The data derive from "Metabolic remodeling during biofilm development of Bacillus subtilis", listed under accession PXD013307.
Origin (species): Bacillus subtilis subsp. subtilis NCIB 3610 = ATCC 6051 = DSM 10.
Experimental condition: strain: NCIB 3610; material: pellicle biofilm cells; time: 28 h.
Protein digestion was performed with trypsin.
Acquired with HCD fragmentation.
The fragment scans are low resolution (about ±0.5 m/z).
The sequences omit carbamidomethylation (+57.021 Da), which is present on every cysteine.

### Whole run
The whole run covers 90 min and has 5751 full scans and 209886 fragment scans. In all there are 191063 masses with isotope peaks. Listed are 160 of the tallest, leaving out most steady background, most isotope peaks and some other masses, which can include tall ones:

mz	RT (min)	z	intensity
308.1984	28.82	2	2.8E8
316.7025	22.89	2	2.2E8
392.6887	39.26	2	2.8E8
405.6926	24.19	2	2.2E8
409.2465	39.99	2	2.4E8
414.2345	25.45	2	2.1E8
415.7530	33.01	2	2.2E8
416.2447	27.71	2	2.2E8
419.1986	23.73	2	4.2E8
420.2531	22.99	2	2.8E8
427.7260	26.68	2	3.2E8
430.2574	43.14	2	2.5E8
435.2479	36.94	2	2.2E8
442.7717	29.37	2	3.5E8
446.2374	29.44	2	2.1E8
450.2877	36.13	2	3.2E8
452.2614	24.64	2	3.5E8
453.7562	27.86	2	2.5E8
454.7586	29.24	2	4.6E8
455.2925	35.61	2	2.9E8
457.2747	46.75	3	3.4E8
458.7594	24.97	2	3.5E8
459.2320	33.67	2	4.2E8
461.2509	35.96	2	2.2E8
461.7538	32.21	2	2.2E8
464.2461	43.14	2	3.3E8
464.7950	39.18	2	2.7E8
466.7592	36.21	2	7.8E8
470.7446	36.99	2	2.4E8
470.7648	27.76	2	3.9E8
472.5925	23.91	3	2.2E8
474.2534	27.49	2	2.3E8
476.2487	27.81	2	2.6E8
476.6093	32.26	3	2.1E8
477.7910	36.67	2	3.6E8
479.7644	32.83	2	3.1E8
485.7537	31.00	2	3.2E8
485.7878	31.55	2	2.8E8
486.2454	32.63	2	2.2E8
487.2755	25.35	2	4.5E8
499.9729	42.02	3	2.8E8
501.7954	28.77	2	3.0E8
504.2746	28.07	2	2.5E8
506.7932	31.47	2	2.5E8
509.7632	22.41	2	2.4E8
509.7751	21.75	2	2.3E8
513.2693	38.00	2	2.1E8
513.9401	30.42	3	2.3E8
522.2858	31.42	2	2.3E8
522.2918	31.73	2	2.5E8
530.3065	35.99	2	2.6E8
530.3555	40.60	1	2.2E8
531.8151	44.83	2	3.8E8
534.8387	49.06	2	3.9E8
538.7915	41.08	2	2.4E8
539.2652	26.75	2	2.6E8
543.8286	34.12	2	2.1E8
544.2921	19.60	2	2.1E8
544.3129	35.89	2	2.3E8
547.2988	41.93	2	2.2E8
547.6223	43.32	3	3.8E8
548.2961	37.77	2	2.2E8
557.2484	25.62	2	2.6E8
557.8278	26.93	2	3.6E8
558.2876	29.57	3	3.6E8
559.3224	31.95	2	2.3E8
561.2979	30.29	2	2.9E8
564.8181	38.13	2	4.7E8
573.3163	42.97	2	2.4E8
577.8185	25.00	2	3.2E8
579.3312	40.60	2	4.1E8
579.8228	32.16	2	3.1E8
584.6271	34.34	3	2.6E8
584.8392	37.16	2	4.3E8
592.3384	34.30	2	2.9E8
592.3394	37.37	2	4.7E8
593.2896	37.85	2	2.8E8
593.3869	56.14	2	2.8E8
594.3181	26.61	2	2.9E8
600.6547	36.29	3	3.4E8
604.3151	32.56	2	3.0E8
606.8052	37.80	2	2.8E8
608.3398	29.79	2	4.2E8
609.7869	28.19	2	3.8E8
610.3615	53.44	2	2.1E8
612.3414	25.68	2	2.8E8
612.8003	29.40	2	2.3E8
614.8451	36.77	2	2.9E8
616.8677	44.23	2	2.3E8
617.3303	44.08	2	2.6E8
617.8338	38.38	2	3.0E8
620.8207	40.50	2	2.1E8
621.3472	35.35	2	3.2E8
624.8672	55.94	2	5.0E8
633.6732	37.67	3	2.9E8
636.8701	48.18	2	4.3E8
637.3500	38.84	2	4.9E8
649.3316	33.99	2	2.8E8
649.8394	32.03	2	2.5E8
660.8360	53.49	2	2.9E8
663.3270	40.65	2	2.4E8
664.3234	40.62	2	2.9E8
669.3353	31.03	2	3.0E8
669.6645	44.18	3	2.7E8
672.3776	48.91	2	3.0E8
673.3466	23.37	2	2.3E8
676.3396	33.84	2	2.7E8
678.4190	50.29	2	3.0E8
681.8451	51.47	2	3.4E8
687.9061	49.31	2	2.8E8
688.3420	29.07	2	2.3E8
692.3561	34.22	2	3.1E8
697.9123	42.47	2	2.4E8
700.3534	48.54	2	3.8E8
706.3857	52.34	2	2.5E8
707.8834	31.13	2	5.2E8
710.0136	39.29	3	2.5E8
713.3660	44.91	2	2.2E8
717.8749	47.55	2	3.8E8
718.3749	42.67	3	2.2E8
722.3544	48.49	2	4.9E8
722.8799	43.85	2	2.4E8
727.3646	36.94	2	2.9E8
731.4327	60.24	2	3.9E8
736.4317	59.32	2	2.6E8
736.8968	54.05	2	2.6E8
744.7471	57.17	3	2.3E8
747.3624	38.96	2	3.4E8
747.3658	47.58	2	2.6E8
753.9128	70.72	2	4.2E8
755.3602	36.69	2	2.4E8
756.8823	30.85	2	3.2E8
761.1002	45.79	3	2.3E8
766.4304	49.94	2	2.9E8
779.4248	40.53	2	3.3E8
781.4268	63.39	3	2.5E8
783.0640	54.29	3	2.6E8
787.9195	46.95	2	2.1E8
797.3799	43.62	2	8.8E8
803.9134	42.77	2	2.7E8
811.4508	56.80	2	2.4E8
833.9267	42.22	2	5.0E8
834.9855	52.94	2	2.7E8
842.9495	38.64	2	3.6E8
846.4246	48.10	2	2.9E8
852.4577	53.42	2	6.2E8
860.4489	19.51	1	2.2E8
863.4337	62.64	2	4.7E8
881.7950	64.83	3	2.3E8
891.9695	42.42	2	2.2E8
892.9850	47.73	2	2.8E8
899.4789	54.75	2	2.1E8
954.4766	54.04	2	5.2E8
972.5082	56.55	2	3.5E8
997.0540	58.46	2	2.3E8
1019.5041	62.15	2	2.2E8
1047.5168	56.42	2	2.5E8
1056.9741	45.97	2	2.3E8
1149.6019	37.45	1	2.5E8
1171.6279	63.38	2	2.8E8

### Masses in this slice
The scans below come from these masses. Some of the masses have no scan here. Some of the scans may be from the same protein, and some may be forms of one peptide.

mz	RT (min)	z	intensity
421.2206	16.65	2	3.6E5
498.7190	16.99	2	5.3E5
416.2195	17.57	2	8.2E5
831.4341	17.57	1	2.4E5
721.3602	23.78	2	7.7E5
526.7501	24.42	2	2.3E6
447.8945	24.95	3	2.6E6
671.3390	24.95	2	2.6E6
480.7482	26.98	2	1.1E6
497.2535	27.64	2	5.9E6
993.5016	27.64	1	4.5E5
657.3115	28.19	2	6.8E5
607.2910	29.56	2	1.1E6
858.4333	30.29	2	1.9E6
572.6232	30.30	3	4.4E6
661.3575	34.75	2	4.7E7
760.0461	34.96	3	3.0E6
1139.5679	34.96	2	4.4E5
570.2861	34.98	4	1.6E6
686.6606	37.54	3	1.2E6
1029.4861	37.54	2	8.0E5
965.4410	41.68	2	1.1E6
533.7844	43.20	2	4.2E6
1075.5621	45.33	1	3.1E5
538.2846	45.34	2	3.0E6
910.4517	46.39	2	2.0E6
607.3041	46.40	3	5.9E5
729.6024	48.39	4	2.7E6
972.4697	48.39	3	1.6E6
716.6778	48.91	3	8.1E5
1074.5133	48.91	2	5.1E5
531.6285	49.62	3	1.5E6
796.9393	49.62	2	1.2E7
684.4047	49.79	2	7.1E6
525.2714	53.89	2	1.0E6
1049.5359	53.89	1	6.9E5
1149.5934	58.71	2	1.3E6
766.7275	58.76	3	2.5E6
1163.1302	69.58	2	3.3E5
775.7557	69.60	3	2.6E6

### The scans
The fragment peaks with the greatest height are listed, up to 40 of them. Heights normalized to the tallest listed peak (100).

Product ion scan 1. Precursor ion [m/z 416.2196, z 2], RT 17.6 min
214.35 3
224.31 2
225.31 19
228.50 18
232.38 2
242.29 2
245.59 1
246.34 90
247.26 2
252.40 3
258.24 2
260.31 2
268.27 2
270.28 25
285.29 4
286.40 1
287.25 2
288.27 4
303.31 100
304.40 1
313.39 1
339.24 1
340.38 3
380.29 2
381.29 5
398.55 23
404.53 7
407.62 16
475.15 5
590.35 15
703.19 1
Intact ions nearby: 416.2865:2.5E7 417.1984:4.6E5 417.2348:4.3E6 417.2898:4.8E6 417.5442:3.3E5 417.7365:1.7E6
Top candidate: QLDATAGR
How sure: 0.99
What each peak is:
y3 303.31
y4 404.53
y6 590.35
b2 242.29
y3-H2O 285.29
b2-NH3 225.31
b3-NH3 340.38
prec-H2O++ 407.62

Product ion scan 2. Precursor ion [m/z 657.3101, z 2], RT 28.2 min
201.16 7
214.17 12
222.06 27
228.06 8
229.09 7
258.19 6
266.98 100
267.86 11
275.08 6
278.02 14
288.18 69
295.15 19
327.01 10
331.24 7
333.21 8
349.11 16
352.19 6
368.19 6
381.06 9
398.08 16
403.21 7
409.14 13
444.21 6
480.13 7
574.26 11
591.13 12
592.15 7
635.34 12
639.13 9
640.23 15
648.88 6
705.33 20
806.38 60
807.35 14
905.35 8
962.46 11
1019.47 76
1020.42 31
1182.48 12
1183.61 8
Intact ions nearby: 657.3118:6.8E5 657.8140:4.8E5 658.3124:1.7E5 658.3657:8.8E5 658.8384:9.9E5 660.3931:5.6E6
Top candidate: MYGGVTNSTDLR
How sure: 0.99
What each peak is:
y2 288.18
y3 403.21
y6 705.33
y7 806.38
y8 905.35
y9 962.46
y10 1019.47
y11 1182.48
b2 295.15
b3 352.19
b4 409.14
y5-NH3 574.26
y8-H2O++ 444.21
b2-NH3 278.02
a2 266.98
a4 381.06
a5 480.13
y7 M+1 807.35
y10 M+1 1020.42
y11 M+1 1183.61

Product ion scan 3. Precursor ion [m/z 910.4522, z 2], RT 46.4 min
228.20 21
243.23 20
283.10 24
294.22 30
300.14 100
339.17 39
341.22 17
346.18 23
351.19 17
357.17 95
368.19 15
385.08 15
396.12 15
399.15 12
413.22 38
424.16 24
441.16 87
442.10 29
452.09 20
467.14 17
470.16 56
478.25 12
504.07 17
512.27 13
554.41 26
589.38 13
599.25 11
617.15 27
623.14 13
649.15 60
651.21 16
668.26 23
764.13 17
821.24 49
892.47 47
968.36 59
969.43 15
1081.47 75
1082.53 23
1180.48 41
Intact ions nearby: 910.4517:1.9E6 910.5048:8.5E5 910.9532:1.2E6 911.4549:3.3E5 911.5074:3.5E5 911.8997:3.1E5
Top candidate: GNQIVGAVLFGDSSEGNR
How sure: 0.99
What each peak is:
y3 346.18
y6 649.15
y8 821.24
y9 968.36
y10 1081.47
y11 1180.48
b3 300.14
b4 413.22
b5 512.27
b3-NH3 283.10
b4-NH3 396.12
b7-NH3 623.14
y9 M+1 969.43
y10 M+1 1082.53

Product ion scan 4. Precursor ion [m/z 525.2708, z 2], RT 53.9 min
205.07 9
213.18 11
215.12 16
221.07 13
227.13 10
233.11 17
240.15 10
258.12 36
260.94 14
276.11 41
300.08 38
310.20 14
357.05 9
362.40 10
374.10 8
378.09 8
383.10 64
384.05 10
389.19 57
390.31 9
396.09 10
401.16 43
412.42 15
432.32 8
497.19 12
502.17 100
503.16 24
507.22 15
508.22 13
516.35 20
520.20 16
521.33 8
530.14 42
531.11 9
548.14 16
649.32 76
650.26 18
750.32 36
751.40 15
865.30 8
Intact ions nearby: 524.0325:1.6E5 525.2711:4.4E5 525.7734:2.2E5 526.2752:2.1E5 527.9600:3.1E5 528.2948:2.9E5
Top candidate: (-17.03)-QGMTFLLEK
How sure: 0.99
What each peak is:
y2 276.11
y3 389.19
y4 502.17
y5 649.32
y6 750.32
b3 300.08
b4 401.16
b5 548.14
y2-H2O 258.12
b4-H2O 383.10
b5-H2O 530.14
a5 520.20
prec-H2O++ 516.35
y3 M+1 390.31
y4 M+1 503.16
y5 M+1 650.26
y6 M+1 751.40

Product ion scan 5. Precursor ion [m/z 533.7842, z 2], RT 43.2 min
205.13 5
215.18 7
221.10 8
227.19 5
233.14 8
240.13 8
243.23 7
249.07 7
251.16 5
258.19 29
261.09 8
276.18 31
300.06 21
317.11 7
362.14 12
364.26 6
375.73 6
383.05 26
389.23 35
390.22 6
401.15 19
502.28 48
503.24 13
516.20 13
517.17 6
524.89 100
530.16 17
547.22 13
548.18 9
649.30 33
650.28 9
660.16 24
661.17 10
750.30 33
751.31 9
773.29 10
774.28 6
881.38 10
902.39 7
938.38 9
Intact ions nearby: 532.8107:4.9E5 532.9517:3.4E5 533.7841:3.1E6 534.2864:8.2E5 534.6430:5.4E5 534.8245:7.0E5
Against scan 4, the neutral mass is about 17.03 Da heavier. The peaks in common include that scan's y2, y3, y4, y5 and y6. Shifted by that mass: scan 4's b3 to 317.11.
Top candidate: QGMTFLLEK
How sure: 0.99
What each peak is:
y2 276.18
y3 389.23
y4 502.28
y5 649.30
y6 750.30
y6++ 375.73
y7 881.38
y8 938.38
b3 317.11
b3-NH3 300.06
b4-NH3 401.15
b5-H2O 547.22
b6-H2O 660.16
b7-H2O 773.29
b8-H2O 902.39
prec-H2O++ 524.89
y3 M+1 390.22
y4 M+1 503.24
y5 M+1 650.28
y6 M+1 751.31

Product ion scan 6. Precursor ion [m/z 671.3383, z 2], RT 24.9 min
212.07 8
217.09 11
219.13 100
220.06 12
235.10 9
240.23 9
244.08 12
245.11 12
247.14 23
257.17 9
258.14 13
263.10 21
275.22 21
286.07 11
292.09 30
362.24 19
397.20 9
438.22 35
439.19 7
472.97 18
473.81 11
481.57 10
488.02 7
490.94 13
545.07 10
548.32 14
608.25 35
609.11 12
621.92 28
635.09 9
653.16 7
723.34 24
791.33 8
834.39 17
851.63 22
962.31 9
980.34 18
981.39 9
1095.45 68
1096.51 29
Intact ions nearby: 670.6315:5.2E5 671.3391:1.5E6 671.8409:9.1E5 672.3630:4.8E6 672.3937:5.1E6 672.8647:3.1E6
Top candidate: VFDEQDGIYKK
How sure: 0.99
What each peak is:
y2 275.22
y3 438.22
y5 608.25
y6 723.34
y7 851.63
y8 980.34
y9 1095.45
y9++ 548.32
y10++ 621.92
b2 247.14
b7 791.33
y2-H2O 257.17
y2-NH3 258.14
y7-NH3 834.39
b4-H2O 472.97
a2 219.13
b3 or y6++ 362.24
y8++ or b4 490.94
y3 M+1 439.19
y5 M+1 609.11
y8 M+1 981.39
y9 M+1 1096.51

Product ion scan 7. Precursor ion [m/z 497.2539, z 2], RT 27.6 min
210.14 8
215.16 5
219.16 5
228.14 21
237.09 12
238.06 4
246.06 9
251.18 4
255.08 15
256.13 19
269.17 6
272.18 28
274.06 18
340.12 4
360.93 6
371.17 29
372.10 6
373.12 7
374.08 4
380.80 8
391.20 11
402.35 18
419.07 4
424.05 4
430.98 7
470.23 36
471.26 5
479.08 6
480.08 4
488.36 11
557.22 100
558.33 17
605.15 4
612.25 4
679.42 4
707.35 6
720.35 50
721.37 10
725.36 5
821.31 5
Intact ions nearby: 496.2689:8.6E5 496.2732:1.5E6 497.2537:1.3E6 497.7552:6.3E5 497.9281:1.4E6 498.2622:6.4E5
Top candidate: DGTYSVVPR
How sure: 0.99
What each peak is:
y2 272.18
y3 371.17
y4 470.23
y5 557.22
y6 720.35
y7 821.31
b3 274.06
y2-NH3 255.08
y7-H2O++ 402.35
b3-H2O 256.13
b4-H2O 419.07
b6-H2O 605.15
a3 246.06
prec-H2O++ 488.36
y3 M+1 372.10
y4 M+1 471.26
y5 M+1 558.33
y6 M+1 721.37

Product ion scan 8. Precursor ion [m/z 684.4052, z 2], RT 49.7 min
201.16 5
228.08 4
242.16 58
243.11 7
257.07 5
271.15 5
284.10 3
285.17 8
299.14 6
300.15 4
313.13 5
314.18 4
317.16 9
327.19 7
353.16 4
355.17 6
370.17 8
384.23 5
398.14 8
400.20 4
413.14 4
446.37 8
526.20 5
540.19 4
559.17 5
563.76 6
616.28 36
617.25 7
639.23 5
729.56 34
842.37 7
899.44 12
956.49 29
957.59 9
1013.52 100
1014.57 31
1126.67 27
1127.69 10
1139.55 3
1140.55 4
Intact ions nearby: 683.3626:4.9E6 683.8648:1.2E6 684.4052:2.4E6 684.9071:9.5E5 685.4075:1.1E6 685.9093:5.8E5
Top candidate: AAVIGGGLLGLEAAR
How sure: 0.99
What each peak is:
y3 317.16
y4 446.37
y5 559.17
y6 616.28
y7 729.56
y8 842.37
y9 899.44
y10 956.49
y11 1013.52
y12 1126.67
y12++ 563.76
b3 242.16
b4 355.17
b7 526.20
b8 639.23
y2-H2O 228.08
y3-H2O 299.14
a4 327.19
a5 384.23
y6 M+1 617.25
y10 M+1 957.59
y11 M+1 1014.57
y12 M+1 1127.69

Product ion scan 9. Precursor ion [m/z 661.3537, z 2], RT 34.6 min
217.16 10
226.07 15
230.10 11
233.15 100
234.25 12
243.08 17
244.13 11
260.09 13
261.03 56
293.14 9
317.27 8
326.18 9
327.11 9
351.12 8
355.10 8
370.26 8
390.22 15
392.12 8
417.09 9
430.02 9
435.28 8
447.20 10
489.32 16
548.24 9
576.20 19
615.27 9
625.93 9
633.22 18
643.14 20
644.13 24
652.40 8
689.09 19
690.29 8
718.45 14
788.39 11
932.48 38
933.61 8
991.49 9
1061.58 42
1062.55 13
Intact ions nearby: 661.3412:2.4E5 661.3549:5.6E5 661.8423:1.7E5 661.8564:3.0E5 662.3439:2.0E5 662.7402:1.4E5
Top candidate: PYEGSVLSTQLK
How sure: 0.99
What each peak is:
y2 260.09
y4 489.32
y5 576.20
y7 788.39
y9 932.48
y10 1061.58
b2 261.03
b3 390.22
b4 447.20
b6 633.22
b6++ 317.27
y3-H2O 370.26
b6-H2O 615.27
a2 233.15
b2-H2O or y2-NH3 243.08
prec-H2O++ 652.40
y9 M+1 933.61

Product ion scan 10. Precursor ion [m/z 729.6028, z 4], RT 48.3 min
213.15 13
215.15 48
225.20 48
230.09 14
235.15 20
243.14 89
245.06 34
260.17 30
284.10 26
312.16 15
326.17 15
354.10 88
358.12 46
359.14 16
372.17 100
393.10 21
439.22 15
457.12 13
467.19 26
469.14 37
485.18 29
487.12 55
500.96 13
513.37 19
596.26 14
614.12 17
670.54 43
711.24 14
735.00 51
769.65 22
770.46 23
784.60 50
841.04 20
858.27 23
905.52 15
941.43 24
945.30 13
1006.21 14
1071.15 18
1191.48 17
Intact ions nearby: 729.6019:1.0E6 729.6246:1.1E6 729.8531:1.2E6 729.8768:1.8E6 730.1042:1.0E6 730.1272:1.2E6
Top candidate: GIIVNDYMQTEIPHIYAVGECAEHR
How sure: 0.90
What each peak is:
y2 312.16
y7 858.27
y10 1191.48
y10++ 596.26
y16++ 941.43
y18++ 1071.15
b3 284.10

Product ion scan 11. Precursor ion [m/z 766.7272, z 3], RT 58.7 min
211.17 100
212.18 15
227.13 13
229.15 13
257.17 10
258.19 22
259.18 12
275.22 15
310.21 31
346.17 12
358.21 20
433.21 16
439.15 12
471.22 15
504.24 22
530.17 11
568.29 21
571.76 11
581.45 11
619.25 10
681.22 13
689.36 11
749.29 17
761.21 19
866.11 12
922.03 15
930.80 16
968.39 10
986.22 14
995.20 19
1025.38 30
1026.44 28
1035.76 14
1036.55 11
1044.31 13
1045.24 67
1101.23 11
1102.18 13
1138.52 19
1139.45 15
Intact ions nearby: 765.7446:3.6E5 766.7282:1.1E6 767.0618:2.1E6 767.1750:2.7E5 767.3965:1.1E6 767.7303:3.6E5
Top candidate: PLVEEILQHTLGSDFDASAQK
How sure: 0.99
What each peak is:
y2 275.22
y3 346.17
y4 433.21
y5 504.24
y6 619.25
y9 968.39
y10 1025.38
y11 1138.52
y16++ 866.11
y17++ 930.80
y18++ 995.20
y20++ 1101.23
b2 211.17
b3 310.21
b4 439.15
b5 568.29
b6 681.22
y2-H2O 257.17
y2-NH3 258.19
y7-NH3 749.29
b10-H2O++ or y16-H2O+++ 571.76
y11 M+1 1139.45

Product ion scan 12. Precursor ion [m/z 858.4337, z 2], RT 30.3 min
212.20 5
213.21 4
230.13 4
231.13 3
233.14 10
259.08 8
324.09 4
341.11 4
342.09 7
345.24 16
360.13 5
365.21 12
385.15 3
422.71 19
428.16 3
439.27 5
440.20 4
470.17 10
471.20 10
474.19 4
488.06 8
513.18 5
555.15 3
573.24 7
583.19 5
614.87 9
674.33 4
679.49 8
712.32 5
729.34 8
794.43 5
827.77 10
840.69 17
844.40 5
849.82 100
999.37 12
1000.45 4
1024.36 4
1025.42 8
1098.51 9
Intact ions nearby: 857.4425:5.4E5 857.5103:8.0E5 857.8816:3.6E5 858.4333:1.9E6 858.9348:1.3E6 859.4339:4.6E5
Top candidate: QTEEIVGDDRVEGLR
How sure: 0.99
What each peak is:
y3 345.24
y4 474.19
y6 729.34
y7 844.40
y7++ 422.71
y11++ 614.87
y12++ 679.49
y14++ 794.43
b2 230.13
b4 488.06
y6-NH3 712.32
y9-NH3 999.37
y10-NH3 1098.51
b3-H2O 341.11
b3-NH3 342.09
b4-H2O 470.17
b5-H2O 583.19
b4-NH3 or y8-H2O++ 471.20
prec-H2O++ 849.82
y9-NH3 M+1 1000.45

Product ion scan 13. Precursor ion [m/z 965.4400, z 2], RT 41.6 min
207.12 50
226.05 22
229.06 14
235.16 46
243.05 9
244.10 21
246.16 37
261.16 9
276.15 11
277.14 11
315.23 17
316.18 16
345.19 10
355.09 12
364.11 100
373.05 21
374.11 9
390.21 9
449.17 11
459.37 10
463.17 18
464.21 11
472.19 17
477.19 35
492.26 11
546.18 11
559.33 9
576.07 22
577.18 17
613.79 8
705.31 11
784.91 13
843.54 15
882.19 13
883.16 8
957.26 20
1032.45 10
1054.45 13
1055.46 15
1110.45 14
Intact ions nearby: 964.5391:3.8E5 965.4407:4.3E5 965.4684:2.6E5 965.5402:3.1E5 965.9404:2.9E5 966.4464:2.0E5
Top candidate: VSGVEVFSAGDFNESEEK
How sure: 0.90
What each peak is:
y2 276.15
y4 492.26
y7 882.19
y9 1054.45
b3 244.10
b5 472.19
b3-H2O 226.05
a4 315.23
y7 M+1 883.16

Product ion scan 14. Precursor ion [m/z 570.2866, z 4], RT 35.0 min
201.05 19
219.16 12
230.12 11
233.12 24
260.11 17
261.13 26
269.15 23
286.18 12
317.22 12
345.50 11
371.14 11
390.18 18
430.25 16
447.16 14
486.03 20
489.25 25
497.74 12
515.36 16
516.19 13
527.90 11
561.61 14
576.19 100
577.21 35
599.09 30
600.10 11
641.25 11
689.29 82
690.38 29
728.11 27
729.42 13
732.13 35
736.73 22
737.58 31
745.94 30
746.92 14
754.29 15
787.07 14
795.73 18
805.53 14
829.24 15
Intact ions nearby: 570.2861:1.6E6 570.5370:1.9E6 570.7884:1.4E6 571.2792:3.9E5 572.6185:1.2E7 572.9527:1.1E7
Relative to scan 9, the neutral mass is about 956.42 Da heavier. The peaks in common include that scan's y2, y4 and y5. Shifted by that mass, divided by the ion's charge: scan 9's b6++ to 795.73 (b14++ here).
Top candidate: HMCGIETKPYEGSVLSTQLK
How sure: 0.99
What each peak is:
y2 260.11
y4 489.25
y5 576.19
y6 689.29
b4 486.03
b5 599.09
b6 728.11
b7 829.24
b9++ 527.90
b13++ 745.94
b14++ 795.73
y3-NH3 371.14
b13-H2O++ 736.73
y5 M+1 577.21
b5 M+1 600.10
y6 M+1 690.38

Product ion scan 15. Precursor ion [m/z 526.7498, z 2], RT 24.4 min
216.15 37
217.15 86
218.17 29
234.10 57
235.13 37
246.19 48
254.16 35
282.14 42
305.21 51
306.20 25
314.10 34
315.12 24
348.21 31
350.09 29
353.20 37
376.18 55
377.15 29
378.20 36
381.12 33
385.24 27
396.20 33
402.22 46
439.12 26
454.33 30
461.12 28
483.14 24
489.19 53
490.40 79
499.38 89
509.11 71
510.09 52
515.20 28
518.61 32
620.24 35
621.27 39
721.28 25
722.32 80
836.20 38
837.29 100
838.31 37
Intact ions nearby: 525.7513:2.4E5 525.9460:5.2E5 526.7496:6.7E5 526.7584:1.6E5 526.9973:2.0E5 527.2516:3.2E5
Top candidate: DTDTMLAASK
How sure: 0.99
What each peak is:
y2 234.10
y3 305.21
y4 376.18
y5 489.19
y6 620.24
y7 721.28
y8 836.20
b2 217.15
b3-H2O 314.10

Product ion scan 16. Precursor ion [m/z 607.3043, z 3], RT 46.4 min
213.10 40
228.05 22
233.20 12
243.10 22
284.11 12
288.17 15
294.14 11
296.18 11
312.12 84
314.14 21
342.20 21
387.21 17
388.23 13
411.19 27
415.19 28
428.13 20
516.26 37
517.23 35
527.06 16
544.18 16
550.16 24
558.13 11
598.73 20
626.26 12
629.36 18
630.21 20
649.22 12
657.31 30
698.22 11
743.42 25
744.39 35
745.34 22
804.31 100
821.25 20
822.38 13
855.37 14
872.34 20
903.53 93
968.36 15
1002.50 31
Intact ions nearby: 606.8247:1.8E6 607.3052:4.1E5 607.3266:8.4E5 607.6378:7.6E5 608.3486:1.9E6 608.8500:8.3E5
The same neutral mass as scan 3, at another charge and at about the same time. The peaks in common include that scan's y6, y8 and y9.
Top candidate: GNQIVGAVLFGDSSEGNR
How sure: 0.60
Next best: GDGTTGEDITENLKTIR - 0.20; another sequence or form - 0.20
The evidence is split between these peptides.
What each peak is (top candidate):
y6 649.22
y8 821.25
y8++ 411.19
y9 968.36
y12++ 626.26
b13++ 630.21
y5-H2O 544.18
y8-NH3 804.31
y8 M+1 822.38

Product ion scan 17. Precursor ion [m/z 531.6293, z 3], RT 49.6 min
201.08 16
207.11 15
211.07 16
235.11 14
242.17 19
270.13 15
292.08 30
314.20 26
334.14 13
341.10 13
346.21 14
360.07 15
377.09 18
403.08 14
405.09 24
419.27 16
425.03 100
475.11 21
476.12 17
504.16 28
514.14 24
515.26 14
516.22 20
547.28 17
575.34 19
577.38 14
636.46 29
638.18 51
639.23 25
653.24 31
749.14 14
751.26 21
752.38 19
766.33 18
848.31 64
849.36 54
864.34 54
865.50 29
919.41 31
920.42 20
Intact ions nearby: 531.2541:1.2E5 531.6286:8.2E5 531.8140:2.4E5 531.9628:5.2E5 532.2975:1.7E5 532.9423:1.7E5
Top candidate: GIAYGLVAPLYEQAK
How sure: 0.99
What each peak is:
y3 346.21
y4 475.11
y5 638.18
y6 751.26
y7 848.31
y7++ 425.03
y8 919.41
b3 242.17
b4 405.09
b6 575.34
a4 377.09
y5 M+1 639.23
y8 M+1 920.42

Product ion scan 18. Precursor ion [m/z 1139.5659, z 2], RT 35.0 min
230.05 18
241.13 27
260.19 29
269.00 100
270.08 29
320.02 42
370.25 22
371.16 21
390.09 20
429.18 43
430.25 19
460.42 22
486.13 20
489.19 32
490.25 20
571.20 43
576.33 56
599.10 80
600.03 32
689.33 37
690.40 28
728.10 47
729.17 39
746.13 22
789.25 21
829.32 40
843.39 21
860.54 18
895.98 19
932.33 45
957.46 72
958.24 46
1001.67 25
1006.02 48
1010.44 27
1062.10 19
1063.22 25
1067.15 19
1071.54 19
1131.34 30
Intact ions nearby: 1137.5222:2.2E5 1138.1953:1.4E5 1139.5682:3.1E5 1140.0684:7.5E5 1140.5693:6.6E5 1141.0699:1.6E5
Same neutral mass as scan 14, in a different charge state and at about the same time. Recurring here: scan 14's b4, b5, b6, b7, y2, y4, y5 and y6.
Top candidate: HMCGIETKPYEGSVLSTQLK
How sure: 0.99
What each peak is:
y2 260.19
y4 489.19
y5 576.33
y6 689.33
y9 932.33
b2 269.00
b3 429.18
b4 486.13
b5 599.10
b6 728.10
b7 829.32
b8 957.46
y3-H2O 370.25
y19-H2O++ 1062.10
a2 241.13
a5 571.20
prec-NH3++ 1131.34
b5 M+1 600.03

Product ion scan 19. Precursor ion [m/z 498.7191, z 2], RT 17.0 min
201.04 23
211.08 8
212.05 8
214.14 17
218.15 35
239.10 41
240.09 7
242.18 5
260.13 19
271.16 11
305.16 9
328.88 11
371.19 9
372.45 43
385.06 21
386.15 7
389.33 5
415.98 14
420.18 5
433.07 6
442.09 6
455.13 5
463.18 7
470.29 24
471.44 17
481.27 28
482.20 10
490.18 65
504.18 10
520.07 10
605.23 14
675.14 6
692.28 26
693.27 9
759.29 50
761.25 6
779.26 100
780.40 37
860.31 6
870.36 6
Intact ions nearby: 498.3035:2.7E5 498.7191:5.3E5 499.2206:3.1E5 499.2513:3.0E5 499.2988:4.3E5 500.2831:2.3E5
Top candidate: GCSSTDEIK
How sure: 0.99
What each peak is:
y2 260.13
y3 389.33
y4 504.18
y5 605.23
y6 692.28
y7 779.26
y8++ 470.29
b2 218.15
b3 305.16
y2-H2O 242.18
y3-H2O 371.19
y7-H2O 761.25
y6 M+1 693.27
y7 M+1 780.40

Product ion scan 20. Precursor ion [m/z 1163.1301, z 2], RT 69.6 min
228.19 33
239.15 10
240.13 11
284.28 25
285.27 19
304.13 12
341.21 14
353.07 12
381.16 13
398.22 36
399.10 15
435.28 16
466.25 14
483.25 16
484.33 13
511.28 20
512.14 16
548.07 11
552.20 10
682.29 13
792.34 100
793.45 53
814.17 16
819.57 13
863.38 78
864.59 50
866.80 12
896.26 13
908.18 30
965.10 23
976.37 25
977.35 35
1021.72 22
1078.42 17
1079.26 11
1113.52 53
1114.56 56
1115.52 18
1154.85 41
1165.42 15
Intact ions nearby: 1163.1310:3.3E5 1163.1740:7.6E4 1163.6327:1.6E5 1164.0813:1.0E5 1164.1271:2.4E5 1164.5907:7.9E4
Top candidate: GLLNLGMDVSVIHLAPFLMER
How sure: 0.99
What each peak is:
y2 304.13
y3 435.28
y6 792.34
y7 863.38
y8 976.37
y9 1113.52
y16++ 908.18
y18++ 1021.72
b3 284.28
b4 398.22
b5 511.28
b4-NH3 381.16
b7-NH3 682.29
b9-NH3 896.26
a5 483.25
y14++ or b8 814.17
y6 M+1 793.45

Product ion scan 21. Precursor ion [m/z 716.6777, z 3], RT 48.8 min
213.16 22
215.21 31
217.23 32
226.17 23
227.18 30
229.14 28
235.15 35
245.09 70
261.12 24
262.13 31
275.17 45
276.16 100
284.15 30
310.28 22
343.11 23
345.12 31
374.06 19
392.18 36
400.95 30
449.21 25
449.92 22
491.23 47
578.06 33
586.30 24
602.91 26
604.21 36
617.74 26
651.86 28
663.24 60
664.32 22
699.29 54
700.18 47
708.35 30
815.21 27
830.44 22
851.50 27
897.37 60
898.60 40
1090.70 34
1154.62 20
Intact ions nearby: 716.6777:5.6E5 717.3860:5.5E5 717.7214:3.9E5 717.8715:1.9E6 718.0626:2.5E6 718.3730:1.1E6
Top candidate: DEFQITIFGAEPHPNYNR
How sure: 0.90
What each peak is:
y5 663.24
y6++ 400.95
y7 897.37
y7++ 449.21
y10 1154.62
y10++ 578.06
y14++ 815.21
y15+++ 586.30
b2 245.09
b3 392.18
b3-H2O 374.06
b7-NH3 830.44
a2 217.23
b11-H2O++ or b11-NH3++ 617.74
y5 M+1 664.32

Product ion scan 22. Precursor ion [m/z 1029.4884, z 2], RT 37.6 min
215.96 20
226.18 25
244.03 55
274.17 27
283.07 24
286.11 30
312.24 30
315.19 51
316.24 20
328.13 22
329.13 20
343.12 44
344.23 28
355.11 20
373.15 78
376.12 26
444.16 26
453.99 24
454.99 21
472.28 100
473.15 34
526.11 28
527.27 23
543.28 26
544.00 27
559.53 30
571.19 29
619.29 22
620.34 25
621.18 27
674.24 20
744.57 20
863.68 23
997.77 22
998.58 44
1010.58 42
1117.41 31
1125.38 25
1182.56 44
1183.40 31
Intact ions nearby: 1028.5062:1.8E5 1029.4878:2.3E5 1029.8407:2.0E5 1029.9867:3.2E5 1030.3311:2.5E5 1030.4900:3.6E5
Relative to scan 13, the neutral mass is about 128.10 Da heavier. The peaks in common include that scan's b3 and b5. Moved by the same mass: that scan's y4 to 620.34 (y5 here), y7 to 1010.58 (y8 here), y9 to 1182.56 (y10 here).
Top candidate: VSGVEVFSAGDFNESEEKK
How sure: 0.99
What each peak is:
y5 620.34
y8 1010.58
y9 1125.38
y10 1182.56
y13++ 744.57
b3 244.03
b4 343.12
b5 472.28
b6 571.19
b3-H2O 226.18
a3 215.96
a4 315.19
a5 444.16
a6 543.28
b5 M+1 473.15
y10 M+1 1183.40

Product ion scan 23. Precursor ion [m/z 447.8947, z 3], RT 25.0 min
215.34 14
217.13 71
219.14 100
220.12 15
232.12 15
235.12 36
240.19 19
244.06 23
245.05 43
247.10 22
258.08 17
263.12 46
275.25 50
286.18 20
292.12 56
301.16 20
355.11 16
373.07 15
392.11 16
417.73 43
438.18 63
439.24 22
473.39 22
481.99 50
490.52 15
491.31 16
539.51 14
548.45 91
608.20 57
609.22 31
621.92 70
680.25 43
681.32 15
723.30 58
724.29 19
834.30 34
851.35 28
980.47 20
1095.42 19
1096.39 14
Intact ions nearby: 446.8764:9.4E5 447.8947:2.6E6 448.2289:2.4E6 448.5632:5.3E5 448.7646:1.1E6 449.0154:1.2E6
The same neutral mass as scan 6, at another charge and at about the same time. Recurring here: scan 6's y3, y5, y6, y7, y8, y9, y9++ and y10++.
Top candidate: VFDEQDGIYKK
How sure: 0.99
What each peak is:
y2 275.25
y3 438.18
y5 608.20
y6 723.30
y7 851.35
y8 980.47
y8++ 490.52
y9 1095.42
y9++ 548.45
y10++ 621.92
b2 247.10
y2-NH3 258.08
b5-H2O++ 301.16
a2 219.14
y3 M+1 439.24
y6 M+1 724.29
y9 M+1 1096.39

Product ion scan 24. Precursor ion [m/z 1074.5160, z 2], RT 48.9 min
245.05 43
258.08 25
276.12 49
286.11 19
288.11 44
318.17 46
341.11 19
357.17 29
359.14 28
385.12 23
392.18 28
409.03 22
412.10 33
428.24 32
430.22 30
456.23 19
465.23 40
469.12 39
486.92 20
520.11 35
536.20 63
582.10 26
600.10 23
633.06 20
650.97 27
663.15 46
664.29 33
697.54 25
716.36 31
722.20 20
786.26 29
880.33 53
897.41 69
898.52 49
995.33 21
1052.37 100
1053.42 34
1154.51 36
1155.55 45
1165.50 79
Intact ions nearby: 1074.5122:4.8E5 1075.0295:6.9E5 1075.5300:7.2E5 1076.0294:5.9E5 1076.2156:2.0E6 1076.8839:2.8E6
The same neutral mass as scan 21, at another charge and at about the same time. The peaks in common include scan 21's b2, b3, y7 and y10.
Top candidate: DEFQITIFGAEPHPNYNR
How sure: 0.90
What each peak is:
y7 897.41
y10 1154.51
b2 245.05
b3 392.18
b4 520.11
b6-H2O 716.36
y7 M+1 898.52

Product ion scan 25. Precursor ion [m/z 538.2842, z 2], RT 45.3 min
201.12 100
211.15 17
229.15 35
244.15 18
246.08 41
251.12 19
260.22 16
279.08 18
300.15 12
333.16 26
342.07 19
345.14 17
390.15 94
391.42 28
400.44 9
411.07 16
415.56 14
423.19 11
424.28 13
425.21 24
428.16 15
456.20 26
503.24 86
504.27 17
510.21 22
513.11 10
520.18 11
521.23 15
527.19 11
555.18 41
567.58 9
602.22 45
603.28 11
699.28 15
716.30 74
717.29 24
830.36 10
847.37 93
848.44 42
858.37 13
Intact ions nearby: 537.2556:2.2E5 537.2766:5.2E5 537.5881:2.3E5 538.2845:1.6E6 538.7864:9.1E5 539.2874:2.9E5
Top candidate: EVMNVLGWK
How sure: 0.99
What each peak is:
y2 333.16
y3 390.15
y4 503.24
y5 602.22
y6 716.30
y7 847.37
y7++ 424.28
b2 229.15
y6-NH3 699.28
y7-NH3 830.36
b2-H2O 211.15
b3-H2O 342.07
b4-H2O 456.20
b5-H2O 555.18
a2 201.12
y4 M+1 504.27
y5 M+1 603.28
y6 M+1 717.29
y7 M+1 848.44

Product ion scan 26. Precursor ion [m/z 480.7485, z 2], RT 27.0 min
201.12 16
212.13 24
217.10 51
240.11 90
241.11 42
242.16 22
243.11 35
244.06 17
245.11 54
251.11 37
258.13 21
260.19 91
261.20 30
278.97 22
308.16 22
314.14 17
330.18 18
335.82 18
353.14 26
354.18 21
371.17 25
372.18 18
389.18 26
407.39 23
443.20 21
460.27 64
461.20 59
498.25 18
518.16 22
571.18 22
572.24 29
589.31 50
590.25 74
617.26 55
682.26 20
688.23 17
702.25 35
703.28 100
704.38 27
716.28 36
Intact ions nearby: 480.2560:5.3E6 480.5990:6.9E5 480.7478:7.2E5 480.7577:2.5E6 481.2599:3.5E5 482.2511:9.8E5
Top candidate: DEVVEEIK
How sure: 0.99
What each peak is:
y2 260.19
y3 389.18
y4 518.16
y5 617.26
y6 716.28
b2 245.11
b4 443.20
b5 572.24
y3-H2O 371.17
a2 217.10

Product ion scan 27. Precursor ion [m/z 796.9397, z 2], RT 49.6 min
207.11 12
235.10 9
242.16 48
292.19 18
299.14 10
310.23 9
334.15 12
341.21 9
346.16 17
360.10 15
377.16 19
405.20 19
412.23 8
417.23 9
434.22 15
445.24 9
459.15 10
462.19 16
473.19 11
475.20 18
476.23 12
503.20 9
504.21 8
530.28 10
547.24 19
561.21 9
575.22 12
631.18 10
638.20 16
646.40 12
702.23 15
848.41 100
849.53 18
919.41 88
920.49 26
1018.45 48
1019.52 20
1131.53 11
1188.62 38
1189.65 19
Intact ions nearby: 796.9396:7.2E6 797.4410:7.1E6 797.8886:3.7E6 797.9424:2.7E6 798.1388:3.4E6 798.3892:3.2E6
The same neutral mass as scan 17, at another charge and at about the same time. Recurring here: that scan's b3, b4, b6, y3, y4, y5, y7 and y8.
Top candidate: GIAYGLVAPLYEQAK
How sure: 0.99
What each peak is:
y3 346.16
y4 475.20
y5 638.20
y7 848.41
y8 919.41
y9 1018.45
y10 1131.53
y11 1188.62
b3 242.16
b4 405.20
b5 462.19
b6 575.22
a4 377.16
a5 434.22
a6 547.24
y7 M+1 849.53
y8 M+1 920.49
y9 M+1 1019.52
y11 M+1 1189.65

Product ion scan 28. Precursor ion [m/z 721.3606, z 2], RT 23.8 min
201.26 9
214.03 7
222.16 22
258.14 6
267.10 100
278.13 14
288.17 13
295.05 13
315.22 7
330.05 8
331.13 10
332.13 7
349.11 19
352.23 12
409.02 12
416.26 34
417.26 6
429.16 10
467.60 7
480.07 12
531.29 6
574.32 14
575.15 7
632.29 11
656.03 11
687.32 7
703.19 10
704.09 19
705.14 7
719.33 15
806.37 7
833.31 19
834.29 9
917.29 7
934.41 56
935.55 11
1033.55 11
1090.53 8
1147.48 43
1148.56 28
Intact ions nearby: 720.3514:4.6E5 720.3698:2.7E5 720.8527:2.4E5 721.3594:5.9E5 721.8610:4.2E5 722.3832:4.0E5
Compared with scan 2, the neutral mass is about 128.10 Da heavier. Shared peaks include that scan's b2 and b4. Shifted by that mass: that scan's y2 to 416.26 (y3 here), y3 to 531.29 (y4 here), y6 to 833.31 (y7 here), y7 to 934.41 (y8 here), y8 to 1033.55 (y9 here).
Top candidate: MYGGVTNSTDLRK
How sure: 0.99
What each peak is:
y3 416.26
y4 531.29
y5 632.29
y6 719.33
y7 833.31
y8 934.41
y8++ 467.60
y9 1033.55
y10 1090.53
y11 1147.48
y11++ 574.32
y12++ 656.03
b2 295.05
b4 409.02
y8-NH3 917.29
a2 267.10
a5 480.07
y7 M+1 834.29
y8 M+1 935.55
y11 M+1 1148.56

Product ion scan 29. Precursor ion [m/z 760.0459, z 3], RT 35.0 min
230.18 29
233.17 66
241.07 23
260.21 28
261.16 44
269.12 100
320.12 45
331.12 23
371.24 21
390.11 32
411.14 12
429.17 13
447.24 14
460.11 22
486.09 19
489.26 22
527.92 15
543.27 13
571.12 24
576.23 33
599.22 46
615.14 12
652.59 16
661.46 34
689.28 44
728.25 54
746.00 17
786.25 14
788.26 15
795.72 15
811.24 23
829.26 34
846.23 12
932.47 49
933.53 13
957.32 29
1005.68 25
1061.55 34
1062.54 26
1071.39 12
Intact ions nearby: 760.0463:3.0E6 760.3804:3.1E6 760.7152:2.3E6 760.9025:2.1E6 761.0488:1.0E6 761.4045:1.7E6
The same neutral mass as scan 18, at another charge and at about the same time. Shared peaks include that scan's b6, b7, b8, y2, y4, y5, y6 and y9.
Top candidate: HMCGIETKPYEGSVLSTQLK
How sure: 0.99
What each peak is:
y2 260.21
y4 489.26
y5 576.23
y6 689.28
y9 932.47
y10 1061.55
y12++ 661.46
y18++ 1005.68
y19++ 1071.39
b2 269.12
b3 429.17
b4 486.09
b5 599.22
b6 728.25
b7 829.26
b8 957.32
b9++ 527.92
b13++ 746.00
b14++ 795.72
y3-NH3 371.24
b3-H2O 411.14
b7-H2O 811.24
a2 241.07
y9 M+1 933.53
y10 M+1 1062.54

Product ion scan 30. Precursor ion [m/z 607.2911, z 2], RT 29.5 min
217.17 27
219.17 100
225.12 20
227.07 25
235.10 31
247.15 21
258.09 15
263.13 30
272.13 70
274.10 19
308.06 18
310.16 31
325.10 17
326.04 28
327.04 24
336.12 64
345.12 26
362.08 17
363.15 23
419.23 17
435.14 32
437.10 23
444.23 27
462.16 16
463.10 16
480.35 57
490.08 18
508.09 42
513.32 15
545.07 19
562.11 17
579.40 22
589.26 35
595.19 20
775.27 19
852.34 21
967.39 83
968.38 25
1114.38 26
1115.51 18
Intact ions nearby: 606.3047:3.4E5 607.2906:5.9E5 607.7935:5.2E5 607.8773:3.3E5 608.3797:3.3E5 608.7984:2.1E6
Relative to scan 6, the neutral mass is about 128.09 Da lighter. Recurring here: scan 6's b2. Shifted by that mass: that scan's y3 to 310.16 (y2 here), y5 to 480.35 (y4 here), y6 to 595.19 (y5 here), y8 to 852.34 (y7 here), y9 to 967.39 (y8 here).
Top candidate: VFDEQDGIYK
How sure: 0.99
What each peak is:
y2 310.16
y4 480.35
y5 595.19
y7 852.34
y8 967.39
y9 1114.38
b2 247.15
b3 362.08
y4-H2O 462.16
b3-NH3 345.12
a2 219.17
a4 463.10
y8 M+1 968.38
y9 M+1 1115.51

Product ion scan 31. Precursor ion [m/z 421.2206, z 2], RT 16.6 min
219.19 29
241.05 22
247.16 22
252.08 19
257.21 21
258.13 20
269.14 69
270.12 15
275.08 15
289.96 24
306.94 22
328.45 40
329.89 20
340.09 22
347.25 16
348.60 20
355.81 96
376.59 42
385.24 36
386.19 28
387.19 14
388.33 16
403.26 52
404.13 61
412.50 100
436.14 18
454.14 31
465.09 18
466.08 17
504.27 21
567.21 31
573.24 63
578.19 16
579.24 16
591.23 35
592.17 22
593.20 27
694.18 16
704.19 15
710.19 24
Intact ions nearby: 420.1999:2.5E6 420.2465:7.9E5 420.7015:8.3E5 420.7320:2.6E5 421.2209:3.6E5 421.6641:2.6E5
Top candidate: MHANIQK
How sure: 0.99
What each peak is:
y2 275.08
y3 388.33
y5 573.24
y6++ 355.81
b2 269.14
b3 340.09
b4 454.14
b5 567.21
y2-H2O 257.21
b4-H2O 436.14
a2 241.05
prec-H2O++ 412.50

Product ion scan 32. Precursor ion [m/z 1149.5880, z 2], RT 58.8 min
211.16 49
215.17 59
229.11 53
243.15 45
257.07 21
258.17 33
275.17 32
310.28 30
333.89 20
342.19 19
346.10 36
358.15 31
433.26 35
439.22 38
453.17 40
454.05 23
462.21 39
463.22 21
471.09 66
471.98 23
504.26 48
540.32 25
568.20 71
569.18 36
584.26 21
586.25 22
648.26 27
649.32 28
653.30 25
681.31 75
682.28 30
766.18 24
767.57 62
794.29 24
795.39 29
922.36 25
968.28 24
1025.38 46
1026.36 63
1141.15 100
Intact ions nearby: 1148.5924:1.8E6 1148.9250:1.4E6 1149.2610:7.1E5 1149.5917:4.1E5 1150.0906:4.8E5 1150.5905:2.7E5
The same neutral mass as scan 11, at another charge and at about the same time. Shared peaks include that scan's b5, b6, y2, y3, y4, y5, y9 and y10.
Top candidate: PLVEEILQHTLGSDFDASAQK
How sure: 0.99
What each peak is:
y2 275.17
y3 346.10
y4 433.26
y5 504.26
y9 968.28
y10 1025.38
b2 211.16
b3 310.28
b4 439.22
b5 568.20
b6 681.31
b7 794.29
b8 922.36
y2-H2O 257.07
a5 540.32
a6 653.30
b6 M+1 682.28

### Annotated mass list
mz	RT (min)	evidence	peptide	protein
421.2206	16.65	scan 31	MHANIQK	nasD
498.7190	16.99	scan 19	GCSSTDEIK	nasD
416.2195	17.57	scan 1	QLDATAGR	nasD
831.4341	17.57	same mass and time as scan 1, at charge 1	QLDATAGR	nasD
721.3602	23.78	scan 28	MYGGVTNSTDLRK	nasD
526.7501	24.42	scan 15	DTDTMLAASK	nasD
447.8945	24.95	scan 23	VFDEQDGIYKK	nasD
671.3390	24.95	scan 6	VFDEQDGIYKK	nasD
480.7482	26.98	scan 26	DEVVEEIK	nasD
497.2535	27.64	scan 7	DGTYSVVPR	nasD
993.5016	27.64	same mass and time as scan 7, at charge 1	DGTYSVVPR	nasD
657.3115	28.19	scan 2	MYGGVTNSTDLR	nasD
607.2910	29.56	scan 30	VFDEQDGIYK	nasD
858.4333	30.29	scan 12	QTEEIVGDDRVEGLR	nasD
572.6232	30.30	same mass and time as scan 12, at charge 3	QTEEIVGDDRVEGLR	nasD
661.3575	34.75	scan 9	PYEGSVLSTQLK	nasD
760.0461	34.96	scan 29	HMCGIETKPYEGSVLSTQLK	nasD
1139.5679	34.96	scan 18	HMCGIETKPYEGSVLSTQLK	nasD
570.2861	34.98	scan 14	HMCGIETKPYEGSVLSTQLK	nasD
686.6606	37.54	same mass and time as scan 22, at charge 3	VSGVEVFSAGDFNESEEKK	nasD
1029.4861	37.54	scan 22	VSGVEVFSAGDFNESEEKK	nasD
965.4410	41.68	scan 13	VSGVEVFSAGDFNESEEK	nasD
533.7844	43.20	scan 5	QGMTFLLEK	nasD
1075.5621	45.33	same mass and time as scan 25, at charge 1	EVMNVLGWK	nasD
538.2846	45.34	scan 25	EVMNVLGWK	nasD
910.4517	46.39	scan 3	GNQIVGAVLFGDSSEGNR	nasD
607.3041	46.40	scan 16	GNQIVGAVLFGDSSEGNR (uncertain)	nasD, if the peptide is right
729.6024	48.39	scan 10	GIIVNDYMQTEIPHIYAVGECAEHR	nasD
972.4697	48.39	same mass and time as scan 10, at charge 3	GIIVNDYMQTEIPHIYAVGECAEHR	nasD
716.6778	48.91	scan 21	DEFQITIFGAEPHPNYNR	nasD
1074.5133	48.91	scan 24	DEFQITIFGAEPHPNYNR	nasD
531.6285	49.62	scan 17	GIAYGLVAPLYEQAK	nasD
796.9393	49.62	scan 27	GIAYGLVAPLYEQAK	nasD
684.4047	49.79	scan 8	AAVIGGGLLGLEAAR	nasD
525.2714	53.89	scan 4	(-17.03)-QGMTFLLEK	nasD
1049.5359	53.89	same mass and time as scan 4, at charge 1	(-17.03)-QGMTFLLEK	nasD
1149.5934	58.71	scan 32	PLVEEILQHTLGSDFDASAQK	nasD
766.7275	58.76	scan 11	PLVEEILQHTLGSDFDASAQK	nasD
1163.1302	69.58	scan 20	GLLNLGMDVSVIHLAPFLMER	nasD
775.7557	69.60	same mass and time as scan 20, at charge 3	GLLNLGMDVSVIHLAPFLMER	nasD

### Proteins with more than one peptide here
- Scans 1, 2, 3, 4, 5, 6, 7, 8, 9, 10, 11, 12, 13, 14, 15, 17, 18, 19, 20, 21, 22, 23, 24, 25, 26, 27, 28, 29, 30, 31 and 32: 24 peptides of Nitrite reductase [NAD(P)H] (nasD, P42435). These scans cover residues 28-45, 134-143, 148-191, 200-223, 258-297, 302-340, 344-354, 359-376, 436-444, 458-478, 490-497, 506-514 and 551-579 of its 805 residues. Scan 16 may belong here too.